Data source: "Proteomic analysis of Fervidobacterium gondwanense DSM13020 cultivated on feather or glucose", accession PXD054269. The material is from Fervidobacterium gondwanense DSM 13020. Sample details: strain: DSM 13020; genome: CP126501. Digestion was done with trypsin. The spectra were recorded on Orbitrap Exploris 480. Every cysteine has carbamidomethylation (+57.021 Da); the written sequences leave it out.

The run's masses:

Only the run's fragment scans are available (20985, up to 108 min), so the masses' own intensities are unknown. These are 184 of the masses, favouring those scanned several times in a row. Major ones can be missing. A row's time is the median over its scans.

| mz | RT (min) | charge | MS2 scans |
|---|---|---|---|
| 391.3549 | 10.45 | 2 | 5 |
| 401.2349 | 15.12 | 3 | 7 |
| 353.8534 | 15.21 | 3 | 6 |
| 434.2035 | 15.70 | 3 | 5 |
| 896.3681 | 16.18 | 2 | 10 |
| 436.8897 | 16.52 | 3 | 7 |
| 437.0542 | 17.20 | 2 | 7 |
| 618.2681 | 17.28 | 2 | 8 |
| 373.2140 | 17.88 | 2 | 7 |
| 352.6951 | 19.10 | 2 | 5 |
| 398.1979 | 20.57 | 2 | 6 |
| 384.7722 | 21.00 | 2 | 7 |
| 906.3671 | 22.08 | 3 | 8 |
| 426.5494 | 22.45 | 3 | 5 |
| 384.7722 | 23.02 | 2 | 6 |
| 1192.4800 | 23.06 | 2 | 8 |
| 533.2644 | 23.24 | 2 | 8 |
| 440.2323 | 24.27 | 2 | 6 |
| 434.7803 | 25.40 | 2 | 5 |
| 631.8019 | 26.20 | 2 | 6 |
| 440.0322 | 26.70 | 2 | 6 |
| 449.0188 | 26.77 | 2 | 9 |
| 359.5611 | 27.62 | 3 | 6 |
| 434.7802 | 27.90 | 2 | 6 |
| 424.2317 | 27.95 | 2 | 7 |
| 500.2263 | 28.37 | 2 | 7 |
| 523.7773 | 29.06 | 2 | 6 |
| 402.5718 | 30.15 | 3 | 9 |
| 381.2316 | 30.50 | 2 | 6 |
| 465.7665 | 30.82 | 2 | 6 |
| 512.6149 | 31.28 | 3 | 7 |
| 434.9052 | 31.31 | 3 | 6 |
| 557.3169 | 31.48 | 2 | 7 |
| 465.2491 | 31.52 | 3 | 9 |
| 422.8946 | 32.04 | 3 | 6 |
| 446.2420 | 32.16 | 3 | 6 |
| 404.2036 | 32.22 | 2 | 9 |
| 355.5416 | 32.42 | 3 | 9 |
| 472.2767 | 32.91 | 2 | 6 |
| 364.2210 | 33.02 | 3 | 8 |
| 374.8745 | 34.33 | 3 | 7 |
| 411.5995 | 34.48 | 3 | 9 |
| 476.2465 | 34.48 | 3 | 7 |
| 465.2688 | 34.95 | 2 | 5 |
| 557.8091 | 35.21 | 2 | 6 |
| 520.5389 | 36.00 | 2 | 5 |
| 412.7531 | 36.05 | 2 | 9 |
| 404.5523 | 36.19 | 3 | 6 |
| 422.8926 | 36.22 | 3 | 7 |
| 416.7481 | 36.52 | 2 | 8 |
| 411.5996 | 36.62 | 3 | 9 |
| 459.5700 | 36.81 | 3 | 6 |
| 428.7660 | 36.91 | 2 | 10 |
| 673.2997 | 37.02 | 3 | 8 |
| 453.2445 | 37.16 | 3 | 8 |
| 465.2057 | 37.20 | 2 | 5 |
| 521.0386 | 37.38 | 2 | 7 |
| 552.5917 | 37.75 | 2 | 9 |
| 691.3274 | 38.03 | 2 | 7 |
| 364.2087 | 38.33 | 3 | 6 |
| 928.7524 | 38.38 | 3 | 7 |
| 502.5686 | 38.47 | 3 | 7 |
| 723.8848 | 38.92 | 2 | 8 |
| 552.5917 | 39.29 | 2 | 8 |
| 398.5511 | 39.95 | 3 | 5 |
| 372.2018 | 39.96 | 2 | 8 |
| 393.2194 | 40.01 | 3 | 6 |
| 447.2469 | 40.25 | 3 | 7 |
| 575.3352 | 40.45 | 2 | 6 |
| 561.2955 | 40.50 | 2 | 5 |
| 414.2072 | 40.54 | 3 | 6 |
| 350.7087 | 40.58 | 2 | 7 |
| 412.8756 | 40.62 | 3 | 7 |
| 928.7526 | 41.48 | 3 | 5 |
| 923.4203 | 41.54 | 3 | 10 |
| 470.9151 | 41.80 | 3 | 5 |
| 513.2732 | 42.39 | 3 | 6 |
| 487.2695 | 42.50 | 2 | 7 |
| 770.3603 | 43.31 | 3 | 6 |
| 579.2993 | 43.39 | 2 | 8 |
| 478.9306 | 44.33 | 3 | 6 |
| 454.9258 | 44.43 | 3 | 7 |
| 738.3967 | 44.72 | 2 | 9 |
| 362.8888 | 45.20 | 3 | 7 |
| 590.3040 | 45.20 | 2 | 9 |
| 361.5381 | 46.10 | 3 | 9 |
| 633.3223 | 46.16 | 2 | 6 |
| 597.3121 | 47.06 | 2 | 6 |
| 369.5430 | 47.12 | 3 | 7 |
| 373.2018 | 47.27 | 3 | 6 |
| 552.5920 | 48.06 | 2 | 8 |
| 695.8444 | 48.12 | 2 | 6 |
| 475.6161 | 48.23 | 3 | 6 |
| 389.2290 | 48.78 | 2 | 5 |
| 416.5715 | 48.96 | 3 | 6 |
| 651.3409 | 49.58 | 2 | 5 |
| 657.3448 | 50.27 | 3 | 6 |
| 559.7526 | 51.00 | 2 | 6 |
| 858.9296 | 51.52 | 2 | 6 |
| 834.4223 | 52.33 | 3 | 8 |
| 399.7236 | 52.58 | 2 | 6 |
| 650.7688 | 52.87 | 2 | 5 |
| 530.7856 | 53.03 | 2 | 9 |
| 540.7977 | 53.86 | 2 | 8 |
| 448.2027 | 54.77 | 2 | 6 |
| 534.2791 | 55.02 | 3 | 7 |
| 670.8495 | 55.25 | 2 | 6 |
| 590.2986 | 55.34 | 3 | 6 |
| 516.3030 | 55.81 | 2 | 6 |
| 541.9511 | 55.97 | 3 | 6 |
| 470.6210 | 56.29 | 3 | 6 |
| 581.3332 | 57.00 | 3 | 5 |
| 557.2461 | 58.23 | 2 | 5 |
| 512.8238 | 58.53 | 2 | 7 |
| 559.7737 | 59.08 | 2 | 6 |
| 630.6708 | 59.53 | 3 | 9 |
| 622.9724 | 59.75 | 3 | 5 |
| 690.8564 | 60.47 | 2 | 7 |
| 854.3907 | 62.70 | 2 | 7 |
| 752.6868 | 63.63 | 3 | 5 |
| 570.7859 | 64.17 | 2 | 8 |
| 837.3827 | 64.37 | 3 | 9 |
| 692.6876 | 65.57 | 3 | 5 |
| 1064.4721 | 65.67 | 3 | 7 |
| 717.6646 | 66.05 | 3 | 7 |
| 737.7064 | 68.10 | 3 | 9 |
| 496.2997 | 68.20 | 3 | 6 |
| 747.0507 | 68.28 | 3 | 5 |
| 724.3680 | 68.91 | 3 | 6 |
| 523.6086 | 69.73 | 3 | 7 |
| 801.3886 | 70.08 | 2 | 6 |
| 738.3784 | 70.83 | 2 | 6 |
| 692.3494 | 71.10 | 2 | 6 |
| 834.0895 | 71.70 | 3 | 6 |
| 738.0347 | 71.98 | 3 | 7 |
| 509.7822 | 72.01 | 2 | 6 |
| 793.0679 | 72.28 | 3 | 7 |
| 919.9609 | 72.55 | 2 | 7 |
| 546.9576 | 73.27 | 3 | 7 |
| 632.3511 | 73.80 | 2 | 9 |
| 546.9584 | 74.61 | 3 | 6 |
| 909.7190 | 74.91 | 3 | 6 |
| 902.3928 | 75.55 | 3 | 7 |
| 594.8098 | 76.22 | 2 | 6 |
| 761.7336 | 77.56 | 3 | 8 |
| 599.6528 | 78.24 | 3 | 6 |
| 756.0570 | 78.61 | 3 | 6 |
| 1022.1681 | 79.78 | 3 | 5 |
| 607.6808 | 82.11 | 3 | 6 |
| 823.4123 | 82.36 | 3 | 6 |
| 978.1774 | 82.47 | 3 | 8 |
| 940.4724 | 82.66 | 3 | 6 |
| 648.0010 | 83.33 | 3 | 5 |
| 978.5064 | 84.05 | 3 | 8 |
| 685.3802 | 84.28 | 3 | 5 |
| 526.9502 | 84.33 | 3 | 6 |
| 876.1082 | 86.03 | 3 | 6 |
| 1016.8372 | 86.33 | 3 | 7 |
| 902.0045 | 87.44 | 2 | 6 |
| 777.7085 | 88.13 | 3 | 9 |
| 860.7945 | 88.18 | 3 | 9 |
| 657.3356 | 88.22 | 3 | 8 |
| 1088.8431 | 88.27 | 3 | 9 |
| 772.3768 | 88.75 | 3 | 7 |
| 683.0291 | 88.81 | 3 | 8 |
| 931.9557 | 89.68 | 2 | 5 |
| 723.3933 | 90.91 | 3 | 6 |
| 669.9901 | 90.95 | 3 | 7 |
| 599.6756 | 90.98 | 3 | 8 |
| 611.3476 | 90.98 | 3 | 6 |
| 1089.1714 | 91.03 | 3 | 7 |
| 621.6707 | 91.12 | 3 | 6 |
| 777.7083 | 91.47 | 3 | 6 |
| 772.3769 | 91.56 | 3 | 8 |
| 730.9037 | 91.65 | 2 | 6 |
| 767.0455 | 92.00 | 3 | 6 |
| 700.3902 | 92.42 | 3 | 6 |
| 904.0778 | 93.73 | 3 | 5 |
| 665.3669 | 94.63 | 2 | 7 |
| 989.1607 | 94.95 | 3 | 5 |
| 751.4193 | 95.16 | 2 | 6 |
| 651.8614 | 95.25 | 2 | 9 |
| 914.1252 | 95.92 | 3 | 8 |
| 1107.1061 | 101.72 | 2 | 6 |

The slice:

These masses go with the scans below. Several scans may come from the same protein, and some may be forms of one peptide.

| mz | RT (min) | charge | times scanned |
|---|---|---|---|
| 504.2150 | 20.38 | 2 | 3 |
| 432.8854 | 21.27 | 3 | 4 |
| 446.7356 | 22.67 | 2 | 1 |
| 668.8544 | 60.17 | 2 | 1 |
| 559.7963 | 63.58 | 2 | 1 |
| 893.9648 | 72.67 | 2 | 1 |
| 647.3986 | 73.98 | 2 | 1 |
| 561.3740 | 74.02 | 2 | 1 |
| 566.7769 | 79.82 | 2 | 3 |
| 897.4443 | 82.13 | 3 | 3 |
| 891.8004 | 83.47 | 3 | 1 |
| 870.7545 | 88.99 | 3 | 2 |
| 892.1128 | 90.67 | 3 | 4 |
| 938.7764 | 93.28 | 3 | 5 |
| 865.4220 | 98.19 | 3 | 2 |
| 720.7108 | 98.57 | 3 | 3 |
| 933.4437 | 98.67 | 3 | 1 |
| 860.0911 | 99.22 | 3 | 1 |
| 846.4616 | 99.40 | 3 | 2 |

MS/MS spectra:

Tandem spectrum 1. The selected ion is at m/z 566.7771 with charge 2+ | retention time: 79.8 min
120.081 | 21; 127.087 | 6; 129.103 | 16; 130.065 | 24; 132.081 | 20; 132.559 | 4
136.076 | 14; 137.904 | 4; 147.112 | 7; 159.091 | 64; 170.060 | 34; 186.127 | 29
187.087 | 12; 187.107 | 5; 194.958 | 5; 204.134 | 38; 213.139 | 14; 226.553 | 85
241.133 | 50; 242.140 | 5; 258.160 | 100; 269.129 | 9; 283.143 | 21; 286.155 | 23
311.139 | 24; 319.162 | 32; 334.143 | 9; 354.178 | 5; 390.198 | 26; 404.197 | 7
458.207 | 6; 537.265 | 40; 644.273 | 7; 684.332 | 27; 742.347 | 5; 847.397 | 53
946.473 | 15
Assigned peaks:
F immonium: 120.081
y1-H2O: 129.103
Y immonium: 136.076
y1: 147.112
W immonium: 159.091
y4-NH3²⁺: 187.087
y2-NH3: 187.107
y2: 204.134
a2: 258.160
int. YF-CO: 283.143
b2: 286.155
int. YF: 311.139
y3: 319.162
y4: 390.198
int. YFF: 458.207
y5: 537.265
y6: 684.332
y7: 847.397
y8: 946.473
Candidate sequences: {"WVYFFADGK": 0.99}
From: Pyruvate, phosphate dikinase (SAMN02745226_00613, A0A1M7S7Q3)

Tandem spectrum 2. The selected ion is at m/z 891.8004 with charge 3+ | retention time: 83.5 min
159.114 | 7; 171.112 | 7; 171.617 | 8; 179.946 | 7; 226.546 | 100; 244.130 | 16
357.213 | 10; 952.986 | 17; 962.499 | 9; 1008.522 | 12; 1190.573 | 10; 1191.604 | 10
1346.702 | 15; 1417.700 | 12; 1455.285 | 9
Assigned peaks:
a2: 159.114
b3: 244.130
b4: 357.213
y18²⁺: 952.986
y9: 962.499
y19-NH3²⁺: 1008.522
y13: 1346.702
y14: 1417.700
Candidate sequences: {"SVGIVANQPNYLAGVLDIDSSDKAAR": 0.60, "something unlisted": 0.40}
From: Acetyl-CoA carboxylase, carboxyltransferase component (SAMN02745226_01137, A0A1M7SQI1), if the peptide is right

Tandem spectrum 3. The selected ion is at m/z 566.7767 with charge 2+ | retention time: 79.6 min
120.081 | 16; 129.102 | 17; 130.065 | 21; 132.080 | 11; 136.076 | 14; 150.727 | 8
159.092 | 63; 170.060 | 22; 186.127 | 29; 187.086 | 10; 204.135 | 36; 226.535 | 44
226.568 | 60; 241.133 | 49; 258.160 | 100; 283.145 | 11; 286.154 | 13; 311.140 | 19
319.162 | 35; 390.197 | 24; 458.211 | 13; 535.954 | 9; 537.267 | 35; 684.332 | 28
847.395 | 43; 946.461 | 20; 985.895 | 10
Same precursor as scan 1 and at about the same time. The peaks in common include scan 1's b2, y2, y3, y4, y5, y6, y7 and y8.
Assigned peaks:
F immonium: 120.081
y1-H2O: 129.102
Y immonium: 136.076
W immonium: 159.092
y4-NH3²⁺: 187.086
y2: 204.135
a2: 258.160
int. YF-CO: 283.145
b2: 286.154
int. YF: 311.140
y3: 319.162
y4: 390.197
y5: 537.267
y6: 684.332
y7: 847.395
y8: 946.461
Candidate sequences: {"WVYFFADGK": 0.99}
From: Pyruvate, phosphate dikinase (SAMN02745226_00613, A0A1M7S7Q3)

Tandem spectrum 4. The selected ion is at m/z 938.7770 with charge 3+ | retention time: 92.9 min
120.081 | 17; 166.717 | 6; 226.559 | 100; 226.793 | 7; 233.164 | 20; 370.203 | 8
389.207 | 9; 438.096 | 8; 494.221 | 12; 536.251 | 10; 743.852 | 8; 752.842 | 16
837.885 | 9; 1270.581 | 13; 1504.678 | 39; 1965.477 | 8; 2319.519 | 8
Assigned peaks:
F immonium: 120.081
a2: 233.164
y4: 494.221
b4: 536.251
y13²⁺: 752.842
y15²⁺: 837.885
y11: 1270.581
y13: 1504.678
Candidate sequences: {"FLQM[+15.9949]FGDTALGIPHSDFENALSEMK": 0.60, "something unlisted": 0.40}
From: Pyruvate, phosphate dikinase (SAMN02745226_00613, A0A1M7S7Q3), if the peptide is right

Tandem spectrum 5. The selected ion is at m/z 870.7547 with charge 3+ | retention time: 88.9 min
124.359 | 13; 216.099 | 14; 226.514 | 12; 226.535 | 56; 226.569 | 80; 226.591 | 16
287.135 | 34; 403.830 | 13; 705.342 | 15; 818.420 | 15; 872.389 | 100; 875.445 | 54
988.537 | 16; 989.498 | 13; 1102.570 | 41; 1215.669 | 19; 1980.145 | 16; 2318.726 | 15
Assigned peaks:
b3: 216.099
b4: 287.135
y6: 705.342
y7: 818.420
y8: 875.445
y9: 988.537
y10: 1102.570
y11: 1215.669
Candidate sequences: {"SGAAISM[+15.9949]PGMM[+15.9949]DTILNLGLNDETVK": 0.30, "SGAAISM[+15.9949]PGM[+15.9949]MDTILNLGLNDETVK": 0.30, "SGAAISMPGM[+15.9949]M[+15.9949]DTILNLGLNDETVK": 0.25}
From: Pyruvate, phosphate dikinase (SAMN02745226_00613, A0A1M7S7Q3)

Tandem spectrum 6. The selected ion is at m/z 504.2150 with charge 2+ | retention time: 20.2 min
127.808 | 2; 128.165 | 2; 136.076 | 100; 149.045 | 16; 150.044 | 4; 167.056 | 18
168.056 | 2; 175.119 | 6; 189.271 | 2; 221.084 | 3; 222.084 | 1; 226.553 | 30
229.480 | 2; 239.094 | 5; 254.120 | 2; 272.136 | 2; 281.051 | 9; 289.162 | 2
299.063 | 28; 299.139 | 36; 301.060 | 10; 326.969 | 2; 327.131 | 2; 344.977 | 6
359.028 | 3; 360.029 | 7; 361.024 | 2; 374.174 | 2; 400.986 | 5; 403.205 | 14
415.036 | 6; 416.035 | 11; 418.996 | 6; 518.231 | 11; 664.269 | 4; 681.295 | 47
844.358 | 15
Assigned peaks:
Y immonium: 136.076
y1: 175.119
y2-NH3: 272.136
y2: 289.162
a2: 299.139
b2: 327.131
y3: 403.205
y4: 518.231
y5-NH3: 664.269
y5: 681.295
y6: 844.358
Candidate sequences: {"YYYDNNR": 0.99}
From: Pyruvate, phosphate dikinase (SAMN02745226_00613, A0A1M7S7Q3)

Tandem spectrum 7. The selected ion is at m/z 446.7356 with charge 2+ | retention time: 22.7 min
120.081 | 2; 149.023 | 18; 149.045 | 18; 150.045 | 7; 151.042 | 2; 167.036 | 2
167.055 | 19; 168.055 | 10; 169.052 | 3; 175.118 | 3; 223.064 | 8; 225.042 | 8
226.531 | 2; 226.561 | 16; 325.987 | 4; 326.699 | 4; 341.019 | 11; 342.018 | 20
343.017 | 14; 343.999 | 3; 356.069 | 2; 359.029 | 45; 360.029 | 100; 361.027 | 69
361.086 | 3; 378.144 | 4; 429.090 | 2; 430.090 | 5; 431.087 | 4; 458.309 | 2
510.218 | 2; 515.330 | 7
Assigned peaks:
y1: 175.118
y6²⁺: 326.699
b3: 378.144
y4: 458.309
y5: 515.330
Candidate sequences: {"[-17.0265]-QEHGGIIR": 0.90}
From: Acetyl-CoA carboxylase, carboxyltransferase component (SAMN02745226_01137, A0A1M7SQI1)

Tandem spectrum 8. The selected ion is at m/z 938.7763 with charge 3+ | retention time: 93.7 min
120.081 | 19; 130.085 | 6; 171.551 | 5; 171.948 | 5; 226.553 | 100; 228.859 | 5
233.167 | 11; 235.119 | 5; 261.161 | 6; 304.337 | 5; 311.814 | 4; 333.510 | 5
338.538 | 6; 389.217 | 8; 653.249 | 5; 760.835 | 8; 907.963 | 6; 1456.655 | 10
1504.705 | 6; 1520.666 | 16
Assigned peaks:
F immonium: 120.081
y1-NH3: 130.085
a2: 233.167
b2: 261.161
b3: 389.217
y13²⁺: 760.835
y13: 1520.666
Candidate sequences: {"FLQMFGDTALGIPHSDFENALSEM[+15.9949]K": 0.60, "something unlisted": 0.40}
From: Pyruvate, phosphate dikinase (SAMN02745226_00613, A0A1M7S7Q3), if the peptide is right

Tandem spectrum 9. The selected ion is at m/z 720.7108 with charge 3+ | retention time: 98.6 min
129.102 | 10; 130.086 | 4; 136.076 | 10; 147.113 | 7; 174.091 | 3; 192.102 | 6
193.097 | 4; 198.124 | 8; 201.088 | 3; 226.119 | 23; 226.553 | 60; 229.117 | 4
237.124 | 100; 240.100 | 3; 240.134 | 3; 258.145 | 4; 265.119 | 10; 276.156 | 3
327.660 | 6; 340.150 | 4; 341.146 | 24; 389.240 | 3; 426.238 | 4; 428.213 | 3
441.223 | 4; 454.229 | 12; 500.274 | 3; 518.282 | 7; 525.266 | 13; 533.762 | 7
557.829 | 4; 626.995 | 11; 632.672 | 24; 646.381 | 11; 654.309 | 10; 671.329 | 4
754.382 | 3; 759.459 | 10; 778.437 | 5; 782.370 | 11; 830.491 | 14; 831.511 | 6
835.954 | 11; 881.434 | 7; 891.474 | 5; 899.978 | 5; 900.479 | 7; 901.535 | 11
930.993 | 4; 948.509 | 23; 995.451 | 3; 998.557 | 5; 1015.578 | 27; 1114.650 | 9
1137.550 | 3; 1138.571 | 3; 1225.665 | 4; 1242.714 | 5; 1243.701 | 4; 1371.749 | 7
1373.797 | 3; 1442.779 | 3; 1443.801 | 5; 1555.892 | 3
Assigned peaks:
y1-H2O: 129.102
y1-NH3: 130.086
Y immonium: 136.076
y1: 147.113
int. PQ-CO: 198.124
int. AE: 201.088
int. PQ: 226.119
int. DL: 229.117
a2: 237.124
y2-H2O: 258.145
b2: 265.119
y2: 276.156
int. PQD: 341.146
y3: 389.240
int. QDLA: 428.213
int. PQDL: 454.229
y4-H2O: 500.274
y4: 518.282
int. PQDLA: 525.266
y10²⁺: 557.829
y17³⁺: 632.672
y5: 646.381
int. PQDLAE: 654.309
y6: 759.459
y14²⁺: 778.437
y7: 830.491
y15²⁺: 835.954
y16-NH3²⁺: 891.474
y16²⁺: 899.978
y16²⁺+i: 900.479
y8: 901.535
y17²⁺: 948.509
y9-NH3: 998.557
y9: 1015.578
y10: 1114.650
y11-NH3: 1225.665
y11: 1242.714
y12: 1371.749
y13: 1442.779
y14: 1555.892
Candidate sequences: {"TYPQDLAEQVNAAIKELEK": 0.99}
From: Pyruvate, phosphate dikinase (SAMN02745226_00613, A0A1M7S7Q3)

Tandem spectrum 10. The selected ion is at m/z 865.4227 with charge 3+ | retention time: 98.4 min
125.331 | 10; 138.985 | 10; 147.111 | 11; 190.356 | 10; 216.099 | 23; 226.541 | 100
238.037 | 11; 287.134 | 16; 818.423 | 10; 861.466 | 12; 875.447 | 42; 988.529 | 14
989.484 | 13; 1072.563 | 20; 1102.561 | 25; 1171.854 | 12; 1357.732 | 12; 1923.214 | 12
Assigned peaks:
y1: 147.111
b3: 216.099
b4: 287.134
y7: 818.423
y8: 875.447
y9: 988.529
y10: 1102.561
Candidate sequences: {"SGAAISM[+15.9949]PGMMDTILNLGLNDETVK": 0.30, "SGAAISMPGMM[+15.9949]DTILNLGLNDETVK": 0.30, "SGAAISMPGM[+15.9949]MDTILNLGLNDETVK": 0.30}
From: Pyruvate, phosphate dikinase (SAMN02745226_00613, A0A1M7S7Q3)

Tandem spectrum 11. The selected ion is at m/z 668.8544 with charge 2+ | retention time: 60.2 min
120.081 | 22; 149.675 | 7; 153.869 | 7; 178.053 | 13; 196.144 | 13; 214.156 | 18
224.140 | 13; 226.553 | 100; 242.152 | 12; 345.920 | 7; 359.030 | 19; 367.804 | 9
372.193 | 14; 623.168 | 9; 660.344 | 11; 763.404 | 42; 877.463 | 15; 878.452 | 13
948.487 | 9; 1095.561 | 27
Assigned peaks:
F immonium: 120.081
a2: 214.156
b2-H2O: 224.140
b2: 242.152
b3-NH3: 372.193
p-NH3²⁺: 660.344
y7: 763.404
y8: 877.463
y9: 948.487
y10: 1095.561
Candidate sequences: {"QLFANPYVAASR": 0.90}
From: Acetyl-CoA carboxylase, carboxyltransferase component (SAMN02745226_01137, A0A1M7SQI1)

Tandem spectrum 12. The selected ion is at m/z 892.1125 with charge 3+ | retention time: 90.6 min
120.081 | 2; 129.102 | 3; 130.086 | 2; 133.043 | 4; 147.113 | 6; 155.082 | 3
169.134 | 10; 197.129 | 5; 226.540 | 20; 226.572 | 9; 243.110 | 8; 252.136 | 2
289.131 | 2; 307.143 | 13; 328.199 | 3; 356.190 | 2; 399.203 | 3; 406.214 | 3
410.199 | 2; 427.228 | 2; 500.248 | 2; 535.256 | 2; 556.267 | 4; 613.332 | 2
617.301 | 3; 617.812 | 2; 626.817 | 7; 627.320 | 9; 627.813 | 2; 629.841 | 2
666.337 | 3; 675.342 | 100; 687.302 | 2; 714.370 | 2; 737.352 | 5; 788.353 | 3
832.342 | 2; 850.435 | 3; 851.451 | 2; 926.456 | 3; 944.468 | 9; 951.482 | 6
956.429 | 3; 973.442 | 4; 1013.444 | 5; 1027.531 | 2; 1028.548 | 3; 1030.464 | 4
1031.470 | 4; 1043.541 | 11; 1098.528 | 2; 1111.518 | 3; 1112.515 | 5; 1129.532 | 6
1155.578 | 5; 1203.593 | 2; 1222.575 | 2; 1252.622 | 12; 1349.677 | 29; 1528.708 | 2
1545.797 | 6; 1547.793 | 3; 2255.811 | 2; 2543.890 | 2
Assigned peaks:
F immonium: 120.081
y1-H2O: 129.102
y1-NH3: 130.086
C(cam) immonium: 133.043
y1: 147.113
int. PG: 155.082
int. VP-CO: 169.134
int. VP: 197.129
b3: 243.110
int. PPG: 252.136
y2-H2O: 289.131
y2: 307.143
a4: 328.199
b4: 356.190
int. PPGF: 399.203
y3: 406.214
b5-NH3: 410.199
b5: 427.228
int. PPGFT: 500.248
y4: 535.256
b6: 556.267
int. PPGFTI: 613.332
y11-H2O²⁺: 617.812
y11²⁺: 626.817
y11²⁺+i: 627.320
y12-H2O²⁺: 666.337
y12²⁺: 675.342
y6: 737.352
b8: 788.353
y7: 850.435
y16²⁺: 851.451
y8: 951.482
b10-NH3: 956.429
b10: 973.442
b11-NH3: 1013.444
b11: 1030.464
b11+i: 1031.470
b12-H2O: 1111.518
b12-NH3: 1112.515
b12: 1129.532
y10: 1155.578
y11: 1252.622
y12: 1349.677
y14: 1545.797
Candidate sequences: {"GANLAEMTNAGVPVPPGFTITTEVCK": 0.99}
From: Pyruvate, phosphate dikinase (SAMN02745226_00613, A0A1M7S7Q3)

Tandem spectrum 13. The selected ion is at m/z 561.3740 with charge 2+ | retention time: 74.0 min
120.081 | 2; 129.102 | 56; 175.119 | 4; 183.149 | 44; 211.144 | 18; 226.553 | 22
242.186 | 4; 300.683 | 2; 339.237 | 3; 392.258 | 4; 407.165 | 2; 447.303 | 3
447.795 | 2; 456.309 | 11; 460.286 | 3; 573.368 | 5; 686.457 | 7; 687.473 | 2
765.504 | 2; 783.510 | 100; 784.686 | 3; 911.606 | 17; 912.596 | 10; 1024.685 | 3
Assigned peaks:
y1: 175.119
a2: 183.149
b2: 211.144
int. IK: 242.186
b3: 339.237
y7²⁺: 392.258
y8-H2O²⁺: 447.303
y8-NH3²⁺: 447.795
y8²⁺: 456.309
y4: 460.286
y5: 573.368
y6: 686.457
y7-H2O: 765.504
y7: 783.510
y8: 911.606
y9: 1024.685
Candidate sequences: {"PIKPLLVSVR": 0.99}
From: Pyruvate, phosphate dikinase (SAMN02745226_00613, A0A1M7S7Q3)

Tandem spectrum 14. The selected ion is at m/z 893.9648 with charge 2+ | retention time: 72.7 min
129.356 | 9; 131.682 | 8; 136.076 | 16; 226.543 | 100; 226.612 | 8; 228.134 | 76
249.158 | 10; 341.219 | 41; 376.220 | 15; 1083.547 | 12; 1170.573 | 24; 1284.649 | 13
Assigned peaks:
Y immonium: 136.076
b2: 228.134
b3: 341.219
y4: 376.220
y10: 1083.547
y11: 1170.573
Candidate sequences: {"INLYISNETSYITAGK": 0.90}
From: DRTGG domain-containing protein (SAMN02745226_01512, A0A1M7T3U1)

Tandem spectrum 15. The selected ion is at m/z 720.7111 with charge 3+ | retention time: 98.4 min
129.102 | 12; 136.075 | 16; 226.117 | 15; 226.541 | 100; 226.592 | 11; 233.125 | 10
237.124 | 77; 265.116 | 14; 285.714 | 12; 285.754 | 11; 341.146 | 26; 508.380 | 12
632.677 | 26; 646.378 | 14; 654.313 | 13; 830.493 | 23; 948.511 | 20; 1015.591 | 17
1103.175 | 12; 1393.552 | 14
Same precursor as scan 9 and at about the same time. The peaks in common include scan 9's b2, y5, y7, y9, y17²⁺ and y17³⁺.
Assigned peaks:
y1-H2O: 129.102
Y immonium: 136.075
a2: 237.124
b2: 265.116
int. PQD: 341.146
y17³⁺: 632.677
y5: 646.378
int. PQDLAE: 654.313
y7: 830.493
y17²⁺: 948.511
y9: 1015.591
Candidate sequences: {"TYPQDLAEQVNAAIKELEK": 0.60, "something unlisted": 0.40}
From: Pyruvate, phosphate dikinase (SAMN02745226_00613, A0A1M7S7Q3), if the peptide is right

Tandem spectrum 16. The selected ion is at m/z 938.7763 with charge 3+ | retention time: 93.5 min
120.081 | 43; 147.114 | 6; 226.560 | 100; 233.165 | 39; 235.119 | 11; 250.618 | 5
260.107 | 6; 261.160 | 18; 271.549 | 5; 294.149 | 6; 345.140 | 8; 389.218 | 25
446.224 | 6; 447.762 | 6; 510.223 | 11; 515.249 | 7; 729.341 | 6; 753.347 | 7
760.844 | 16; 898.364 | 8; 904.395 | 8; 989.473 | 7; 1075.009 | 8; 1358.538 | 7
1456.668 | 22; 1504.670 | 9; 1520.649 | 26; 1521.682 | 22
Assigned peaks:
F immonium: 120.081
y1: 147.114
a2: 233.165
int. PH: 235.119
int. QM: 260.107
b2: 261.160
y2: 294.149
int. GDTA: 345.140
b3: 389.218
y4-CH4SO: 446.224
y4: 510.223
y13²⁺: 760.844
y13-CH4SO: 1456.668
y13: 1520.649
Candidate sequences: {"FLQMFGDTALGIPHSDFENALSEM[+15.9949]K": 0.90}
From: Pyruvate, phosphate dikinase (SAMN02745226_00613, A0A1M7S7Q3)

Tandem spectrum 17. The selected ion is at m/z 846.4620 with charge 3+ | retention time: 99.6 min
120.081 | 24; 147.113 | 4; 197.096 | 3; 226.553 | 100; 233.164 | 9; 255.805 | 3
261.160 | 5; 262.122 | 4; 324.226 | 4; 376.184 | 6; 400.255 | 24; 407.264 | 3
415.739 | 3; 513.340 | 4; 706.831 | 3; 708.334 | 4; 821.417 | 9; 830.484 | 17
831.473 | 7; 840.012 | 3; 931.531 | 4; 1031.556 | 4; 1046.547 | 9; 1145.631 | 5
Assigned peaks:
F immonium: 120.081
y1: 147.113
a2: 233.164
b2: 261.160
int. IPI: 324.226
b3: 376.184
y4: 400.255
y8²⁺: 415.739
y5: 513.340
b6: 708.334
b7: 821.417
y8: 830.484
y9: 931.531
b9: 1031.556
y10: 1046.547
y11: 1145.631
Candidate sequences: {"FLDAFNIPIITFVDTPGYLPGVK": 0.99}
From: Acetyl-CoA carboxylase, carboxyltransferase component (SAMN02745226_01137, A0A1M7SQI1)

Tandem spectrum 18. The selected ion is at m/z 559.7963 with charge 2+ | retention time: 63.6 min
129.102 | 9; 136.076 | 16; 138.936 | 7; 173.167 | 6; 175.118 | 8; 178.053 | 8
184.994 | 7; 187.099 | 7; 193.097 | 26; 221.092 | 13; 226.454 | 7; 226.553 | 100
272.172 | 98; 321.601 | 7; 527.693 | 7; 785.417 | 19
Assigned peaks:
Y immonium: 136.076
y1: 175.118
a2: 193.097
b2: 221.092
y2: 272.172
y7: 785.417
Candidate sequences: {"GYIDAVIDPR": 0.90}
From: Acetyl-CoA carboxylase, carboxyltransferase component (SAMN02745226_01137, A0A1M7SQI1)

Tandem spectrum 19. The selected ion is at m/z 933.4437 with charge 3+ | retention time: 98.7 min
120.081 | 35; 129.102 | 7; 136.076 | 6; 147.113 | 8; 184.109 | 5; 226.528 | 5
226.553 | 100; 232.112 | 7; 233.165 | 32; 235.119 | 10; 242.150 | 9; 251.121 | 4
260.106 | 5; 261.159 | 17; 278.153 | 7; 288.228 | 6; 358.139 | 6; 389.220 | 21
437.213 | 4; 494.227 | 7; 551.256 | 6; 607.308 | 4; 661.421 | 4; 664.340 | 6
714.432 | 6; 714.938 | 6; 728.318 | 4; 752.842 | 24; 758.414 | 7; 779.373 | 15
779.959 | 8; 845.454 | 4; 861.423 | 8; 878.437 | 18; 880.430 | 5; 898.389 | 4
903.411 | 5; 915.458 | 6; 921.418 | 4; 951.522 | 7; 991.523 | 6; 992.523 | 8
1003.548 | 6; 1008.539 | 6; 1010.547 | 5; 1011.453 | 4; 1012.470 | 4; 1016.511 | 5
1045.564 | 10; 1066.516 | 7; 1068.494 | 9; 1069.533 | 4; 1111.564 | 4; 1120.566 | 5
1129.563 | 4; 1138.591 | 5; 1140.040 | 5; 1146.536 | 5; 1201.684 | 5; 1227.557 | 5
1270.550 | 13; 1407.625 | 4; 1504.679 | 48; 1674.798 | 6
Relative to scan 16, this peptide measures about 16.00 Da lighter. The peaks in common include that scan's b2, b3 and y1. Shifted by that mass, divided by the ion's charge: that scan's y2 to 278.153, y4 to 494.227, y13 to 1504.679, y13²⁺ to 752.842.
Assigned peaks:
F immonium: 120.081
y1-H2O: 129.102
y1: 147.113
int. QM-CO: 232.112
a2: 233.165
int. PH: 235.119
int. LQ: 242.150
int. QM: 260.106
b2: 261.159
y2: 278.153
b3: 389.220
y4: 494.227
y5: 607.308
y13²⁺: 752.842
y8-H2O: 903.411
y8: 921.418
b9: 1011.453
y20²⁺: 1066.516
y9: 1068.494
y21²⁺: 1140.040
y11: 1270.550
y12: 1407.625
y13: 1504.679
y15: 1674.798
Candidate sequences: {"FLQMFGDTALGIPHSDFENALSEMK": 0.99}
From: Pyruvate, phosphate dikinase (SAMN02745226_00613, A0A1M7S7Q3)

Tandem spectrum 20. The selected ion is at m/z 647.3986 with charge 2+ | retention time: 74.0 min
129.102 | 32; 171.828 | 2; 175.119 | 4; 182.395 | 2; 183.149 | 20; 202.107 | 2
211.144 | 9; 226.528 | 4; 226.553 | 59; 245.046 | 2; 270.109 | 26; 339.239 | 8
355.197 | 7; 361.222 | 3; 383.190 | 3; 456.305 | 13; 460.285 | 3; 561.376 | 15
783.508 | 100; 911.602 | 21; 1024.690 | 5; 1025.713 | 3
Compared with scan 13, this peptide measures about 172.05 Da heavier. The peaks in common include that scan's y1, y4, y7, y8, y8²⁺ and y9. Moved by the same mass: scan 13's b2 to 383.190 (b4 here).
Assigned peaks:
y1: 175.119
int. PI-CO: 183.149
int. PI: 211.144
b3: 270.109
int. PIK: 339.239
a4: 355.197
y3: 361.222
b4: 383.190
y8²⁺: 456.305
y4: 460.285
y10²⁺: 561.376
y7: 783.508
y8: 911.602
y9: 1024.690
Candidate sequences: {"GDPIKPLLVSVR": 0.99}
From: Pyruvate, phosphate dikinase (SAMN02745226_00613, A0A1M7S7Q3)

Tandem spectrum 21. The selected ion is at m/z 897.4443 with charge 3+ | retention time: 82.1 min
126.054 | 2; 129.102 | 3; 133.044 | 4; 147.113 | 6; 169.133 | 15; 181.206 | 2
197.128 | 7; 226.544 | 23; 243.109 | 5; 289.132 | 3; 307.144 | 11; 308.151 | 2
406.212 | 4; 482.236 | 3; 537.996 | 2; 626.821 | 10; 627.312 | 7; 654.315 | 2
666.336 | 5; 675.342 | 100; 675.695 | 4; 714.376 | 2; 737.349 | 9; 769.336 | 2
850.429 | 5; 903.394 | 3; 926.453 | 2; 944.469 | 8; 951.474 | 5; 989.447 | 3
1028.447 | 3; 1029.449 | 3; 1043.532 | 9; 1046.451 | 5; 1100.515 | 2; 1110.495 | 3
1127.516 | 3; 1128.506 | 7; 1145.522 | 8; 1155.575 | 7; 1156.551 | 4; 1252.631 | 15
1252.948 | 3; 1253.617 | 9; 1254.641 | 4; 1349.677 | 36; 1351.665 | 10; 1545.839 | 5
Against scan 12, this peptide measures about 16.00 Da heavier. The peaks in common include scan 12's y6, y7, y8, y10, y11, y11²⁺, y12 and y12²⁺. Moved by the same mass: that scan's b10 to 989.447, b11 to 1046.451, b12 to 1145.522.
Assigned peaks:
y1-H2O: 129.102
C(cam) immonium: 133.044
y1: 147.113
int. VP-CO: 169.133
int. VP: 197.128
b3: 243.109
y2-H2O: 289.132
y2: 307.144
y3: 406.212
y11²⁺: 626.821
y12-H2O²⁺: 666.336
y12²⁺: 675.342
y6: 737.349
y7: 850.429
y8: 951.474
b10: 989.447
b11-H2O: 1028.447
b11-NH3: 1029.449
b11: 1046.451
b12-H2O: 1127.516
b12-NH3: 1128.506
b12: 1145.522
y10: 1155.575
y11: 1252.631
y12: 1349.677
Candidate sequences: {"GANLAEM[+15.9949]TNAGVPVPPGFTITTEVCK": 0.99}
From: Pyruvate, phosphate dikinase (SAMN02745226_00613, A0A1M7S7Q3)

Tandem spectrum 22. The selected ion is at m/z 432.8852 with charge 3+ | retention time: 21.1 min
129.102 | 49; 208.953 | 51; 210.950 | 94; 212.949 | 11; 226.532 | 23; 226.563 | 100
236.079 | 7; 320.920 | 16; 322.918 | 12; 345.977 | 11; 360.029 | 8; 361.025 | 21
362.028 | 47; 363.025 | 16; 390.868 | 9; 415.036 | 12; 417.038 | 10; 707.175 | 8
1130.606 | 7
Assigned peaks: no ion series assigned
Candidate sequences: no reliable match

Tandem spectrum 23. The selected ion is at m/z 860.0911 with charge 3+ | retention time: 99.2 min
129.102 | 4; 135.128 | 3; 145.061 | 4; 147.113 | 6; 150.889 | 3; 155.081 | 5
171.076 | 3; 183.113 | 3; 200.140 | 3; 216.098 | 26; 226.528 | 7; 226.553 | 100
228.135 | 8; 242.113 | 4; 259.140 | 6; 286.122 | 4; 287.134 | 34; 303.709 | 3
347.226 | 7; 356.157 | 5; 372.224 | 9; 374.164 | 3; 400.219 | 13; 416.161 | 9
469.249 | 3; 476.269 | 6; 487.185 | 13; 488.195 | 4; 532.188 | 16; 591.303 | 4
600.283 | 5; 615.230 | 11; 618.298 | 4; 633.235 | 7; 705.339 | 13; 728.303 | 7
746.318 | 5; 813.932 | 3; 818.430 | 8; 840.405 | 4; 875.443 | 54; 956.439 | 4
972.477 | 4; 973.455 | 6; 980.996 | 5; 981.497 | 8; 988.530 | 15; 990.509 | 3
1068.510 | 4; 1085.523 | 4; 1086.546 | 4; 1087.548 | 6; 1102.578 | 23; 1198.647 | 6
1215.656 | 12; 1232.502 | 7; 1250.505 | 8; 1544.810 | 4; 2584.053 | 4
Assigned peaks:
y1-H2O: 129.102
b2: 145.061
y1: 147.113
int. PG: 155.081
int. LN-CO: 200.140
b3: 216.098
int. LN: 228.135
a4: 259.140
int. MPG: 286.122
b4: 287.134
y3: 347.226
a5: 372.224
b5: 400.219
b6-H2O: 469.249
y4: 476.269
int. PGMMD: 532.188
y5: 591.303
b7-H2O: 600.283
b7: 618.298
int. PGMMDT: 633.235
y6: 705.339
y7: 818.430
y8: 875.443
y18-NH3²⁺: 972.477
y18²⁺: 980.996
y18²⁺+i: 981.497
y9: 988.530
y10: 1102.578
y11-NH3: 1198.647
y11: 1215.656
b13-H2O: 1232.502
b13: 1250.505
y14: 1544.810
Candidate sequences: {"SGAAISMPGMMDTILNLGLNDETVK": 0.99}
From: Pyruvate, phosphate dikinase (SAMN02745226_00613, A0A1M7S7Q3)

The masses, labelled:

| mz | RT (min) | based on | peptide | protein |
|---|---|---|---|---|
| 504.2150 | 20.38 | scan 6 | YYYDNNR | Pyruvate, phosphate dikinase (A0A1M7S7Q3) |
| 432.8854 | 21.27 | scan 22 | no label | - |
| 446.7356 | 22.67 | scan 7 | [-17.0265]-QEHGGIIR | Acetyl-CoA carboxylase, carboxyltransferase component (A0A1M7SQI1) |
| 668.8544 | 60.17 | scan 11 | QLFANPYVAASR | Acetyl-CoA carboxylase, carboxyltransferase component (A0A1M7SQI1) |
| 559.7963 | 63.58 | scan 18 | GYIDAVIDPR | Acetyl-CoA carboxylase, carboxyltransferase component (A0A1M7SQI1) |
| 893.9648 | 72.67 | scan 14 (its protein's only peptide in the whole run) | INLYISNETSYITAGK | DRTGG domain-containing protein (A0A1M7T3U1) (rests on one peptide) |
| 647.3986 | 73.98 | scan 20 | GDPIKPLLVSVR | Pyruvate, phosphate dikinase (A0A1M7S7Q3) |
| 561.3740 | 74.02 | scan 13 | PIKPLLVSVR | Pyruvate, phosphate dikinase (A0A1M7S7Q3) |
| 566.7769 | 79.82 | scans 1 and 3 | WVYFFADGK | Pyruvate, phosphate dikinase (A0A1M7S7Q3) |
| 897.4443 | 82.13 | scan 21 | GANLAEM[+15.9949]TNAGVPVPPGFTITTEVCK | Pyruvate, phosphate dikinase (A0A1M7S7Q3) |
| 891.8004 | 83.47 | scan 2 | SVGIVANQPNYLAGVLDIDSSDKAAR (uncertain) | Acetyl-CoA carboxylase, carboxyltransferase component (A0A1M7SQI1), if the peptide is right |
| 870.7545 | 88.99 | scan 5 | SGAAISM[+15.9949]PGMM[+15.9949]DTILNLGLNDETVK (site uncertain) | Pyruvate, phosphate dikinase (A0A1M7S7Q3) |
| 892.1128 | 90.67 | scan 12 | GANLAEMTNAGVPVPPGFTITTEVCK | Pyruvate, phosphate dikinase (A0A1M7S7Q3) |
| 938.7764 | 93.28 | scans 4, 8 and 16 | FLQMFGDTALGIPHSDFENALSEM[+15.9949]K | Pyruvate, phosphate dikinase (A0A1M7S7Q3) |
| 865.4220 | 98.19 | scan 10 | SGAAISM[+15.9949]PGMMDTILNLGLNDETVK (site uncertain) | Pyruvate, phosphate dikinase (A0A1M7S7Q3) |
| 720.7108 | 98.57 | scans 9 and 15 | TYPQDLAEQVNAAIKELEK | Pyruvate, phosphate dikinase (A0A1M7S7Q3) |
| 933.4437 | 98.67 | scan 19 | FLQMFGDTALGIPHSDFENALSEMK | Pyruvate, phosphate dikinase (A0A1M7S7Q3) |
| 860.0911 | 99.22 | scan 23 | SGAAISMPGMMDTILNLGLNDETVK | Pyruvate, phosphate dikinase (A0A1M7S7Q3) |
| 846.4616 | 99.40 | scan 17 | FLDAFNIPIITFVDTPGYLPGVK | Acetyl-CoA carboxylase, carboxyltransferase component (A0A1M7SQI1) |

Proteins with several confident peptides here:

- Scans 1, 3, 5, 6, 9, 10, 12, 13, 16, 19, 20, 21 and 23: 8 peptides of Pyruvate, phosphate dikinase (SAMN02745226_00613, A0A1M7S7Q3). These scans cover residues 5-13, 28-79, 86-122 and 141-165 of its 881 residues. Scans 4, 8 and 15 may belong here too.
- Scans 7, 11, 17 and 18: 4 peptides of Acetyl-CoA carboxylase, carboxyltransferase component (SAMN02745226_01137, A0A1M7SQI1). These scans cover residues 345-375 and 461-482 of its 512 residues. Scan 2 may belong here too.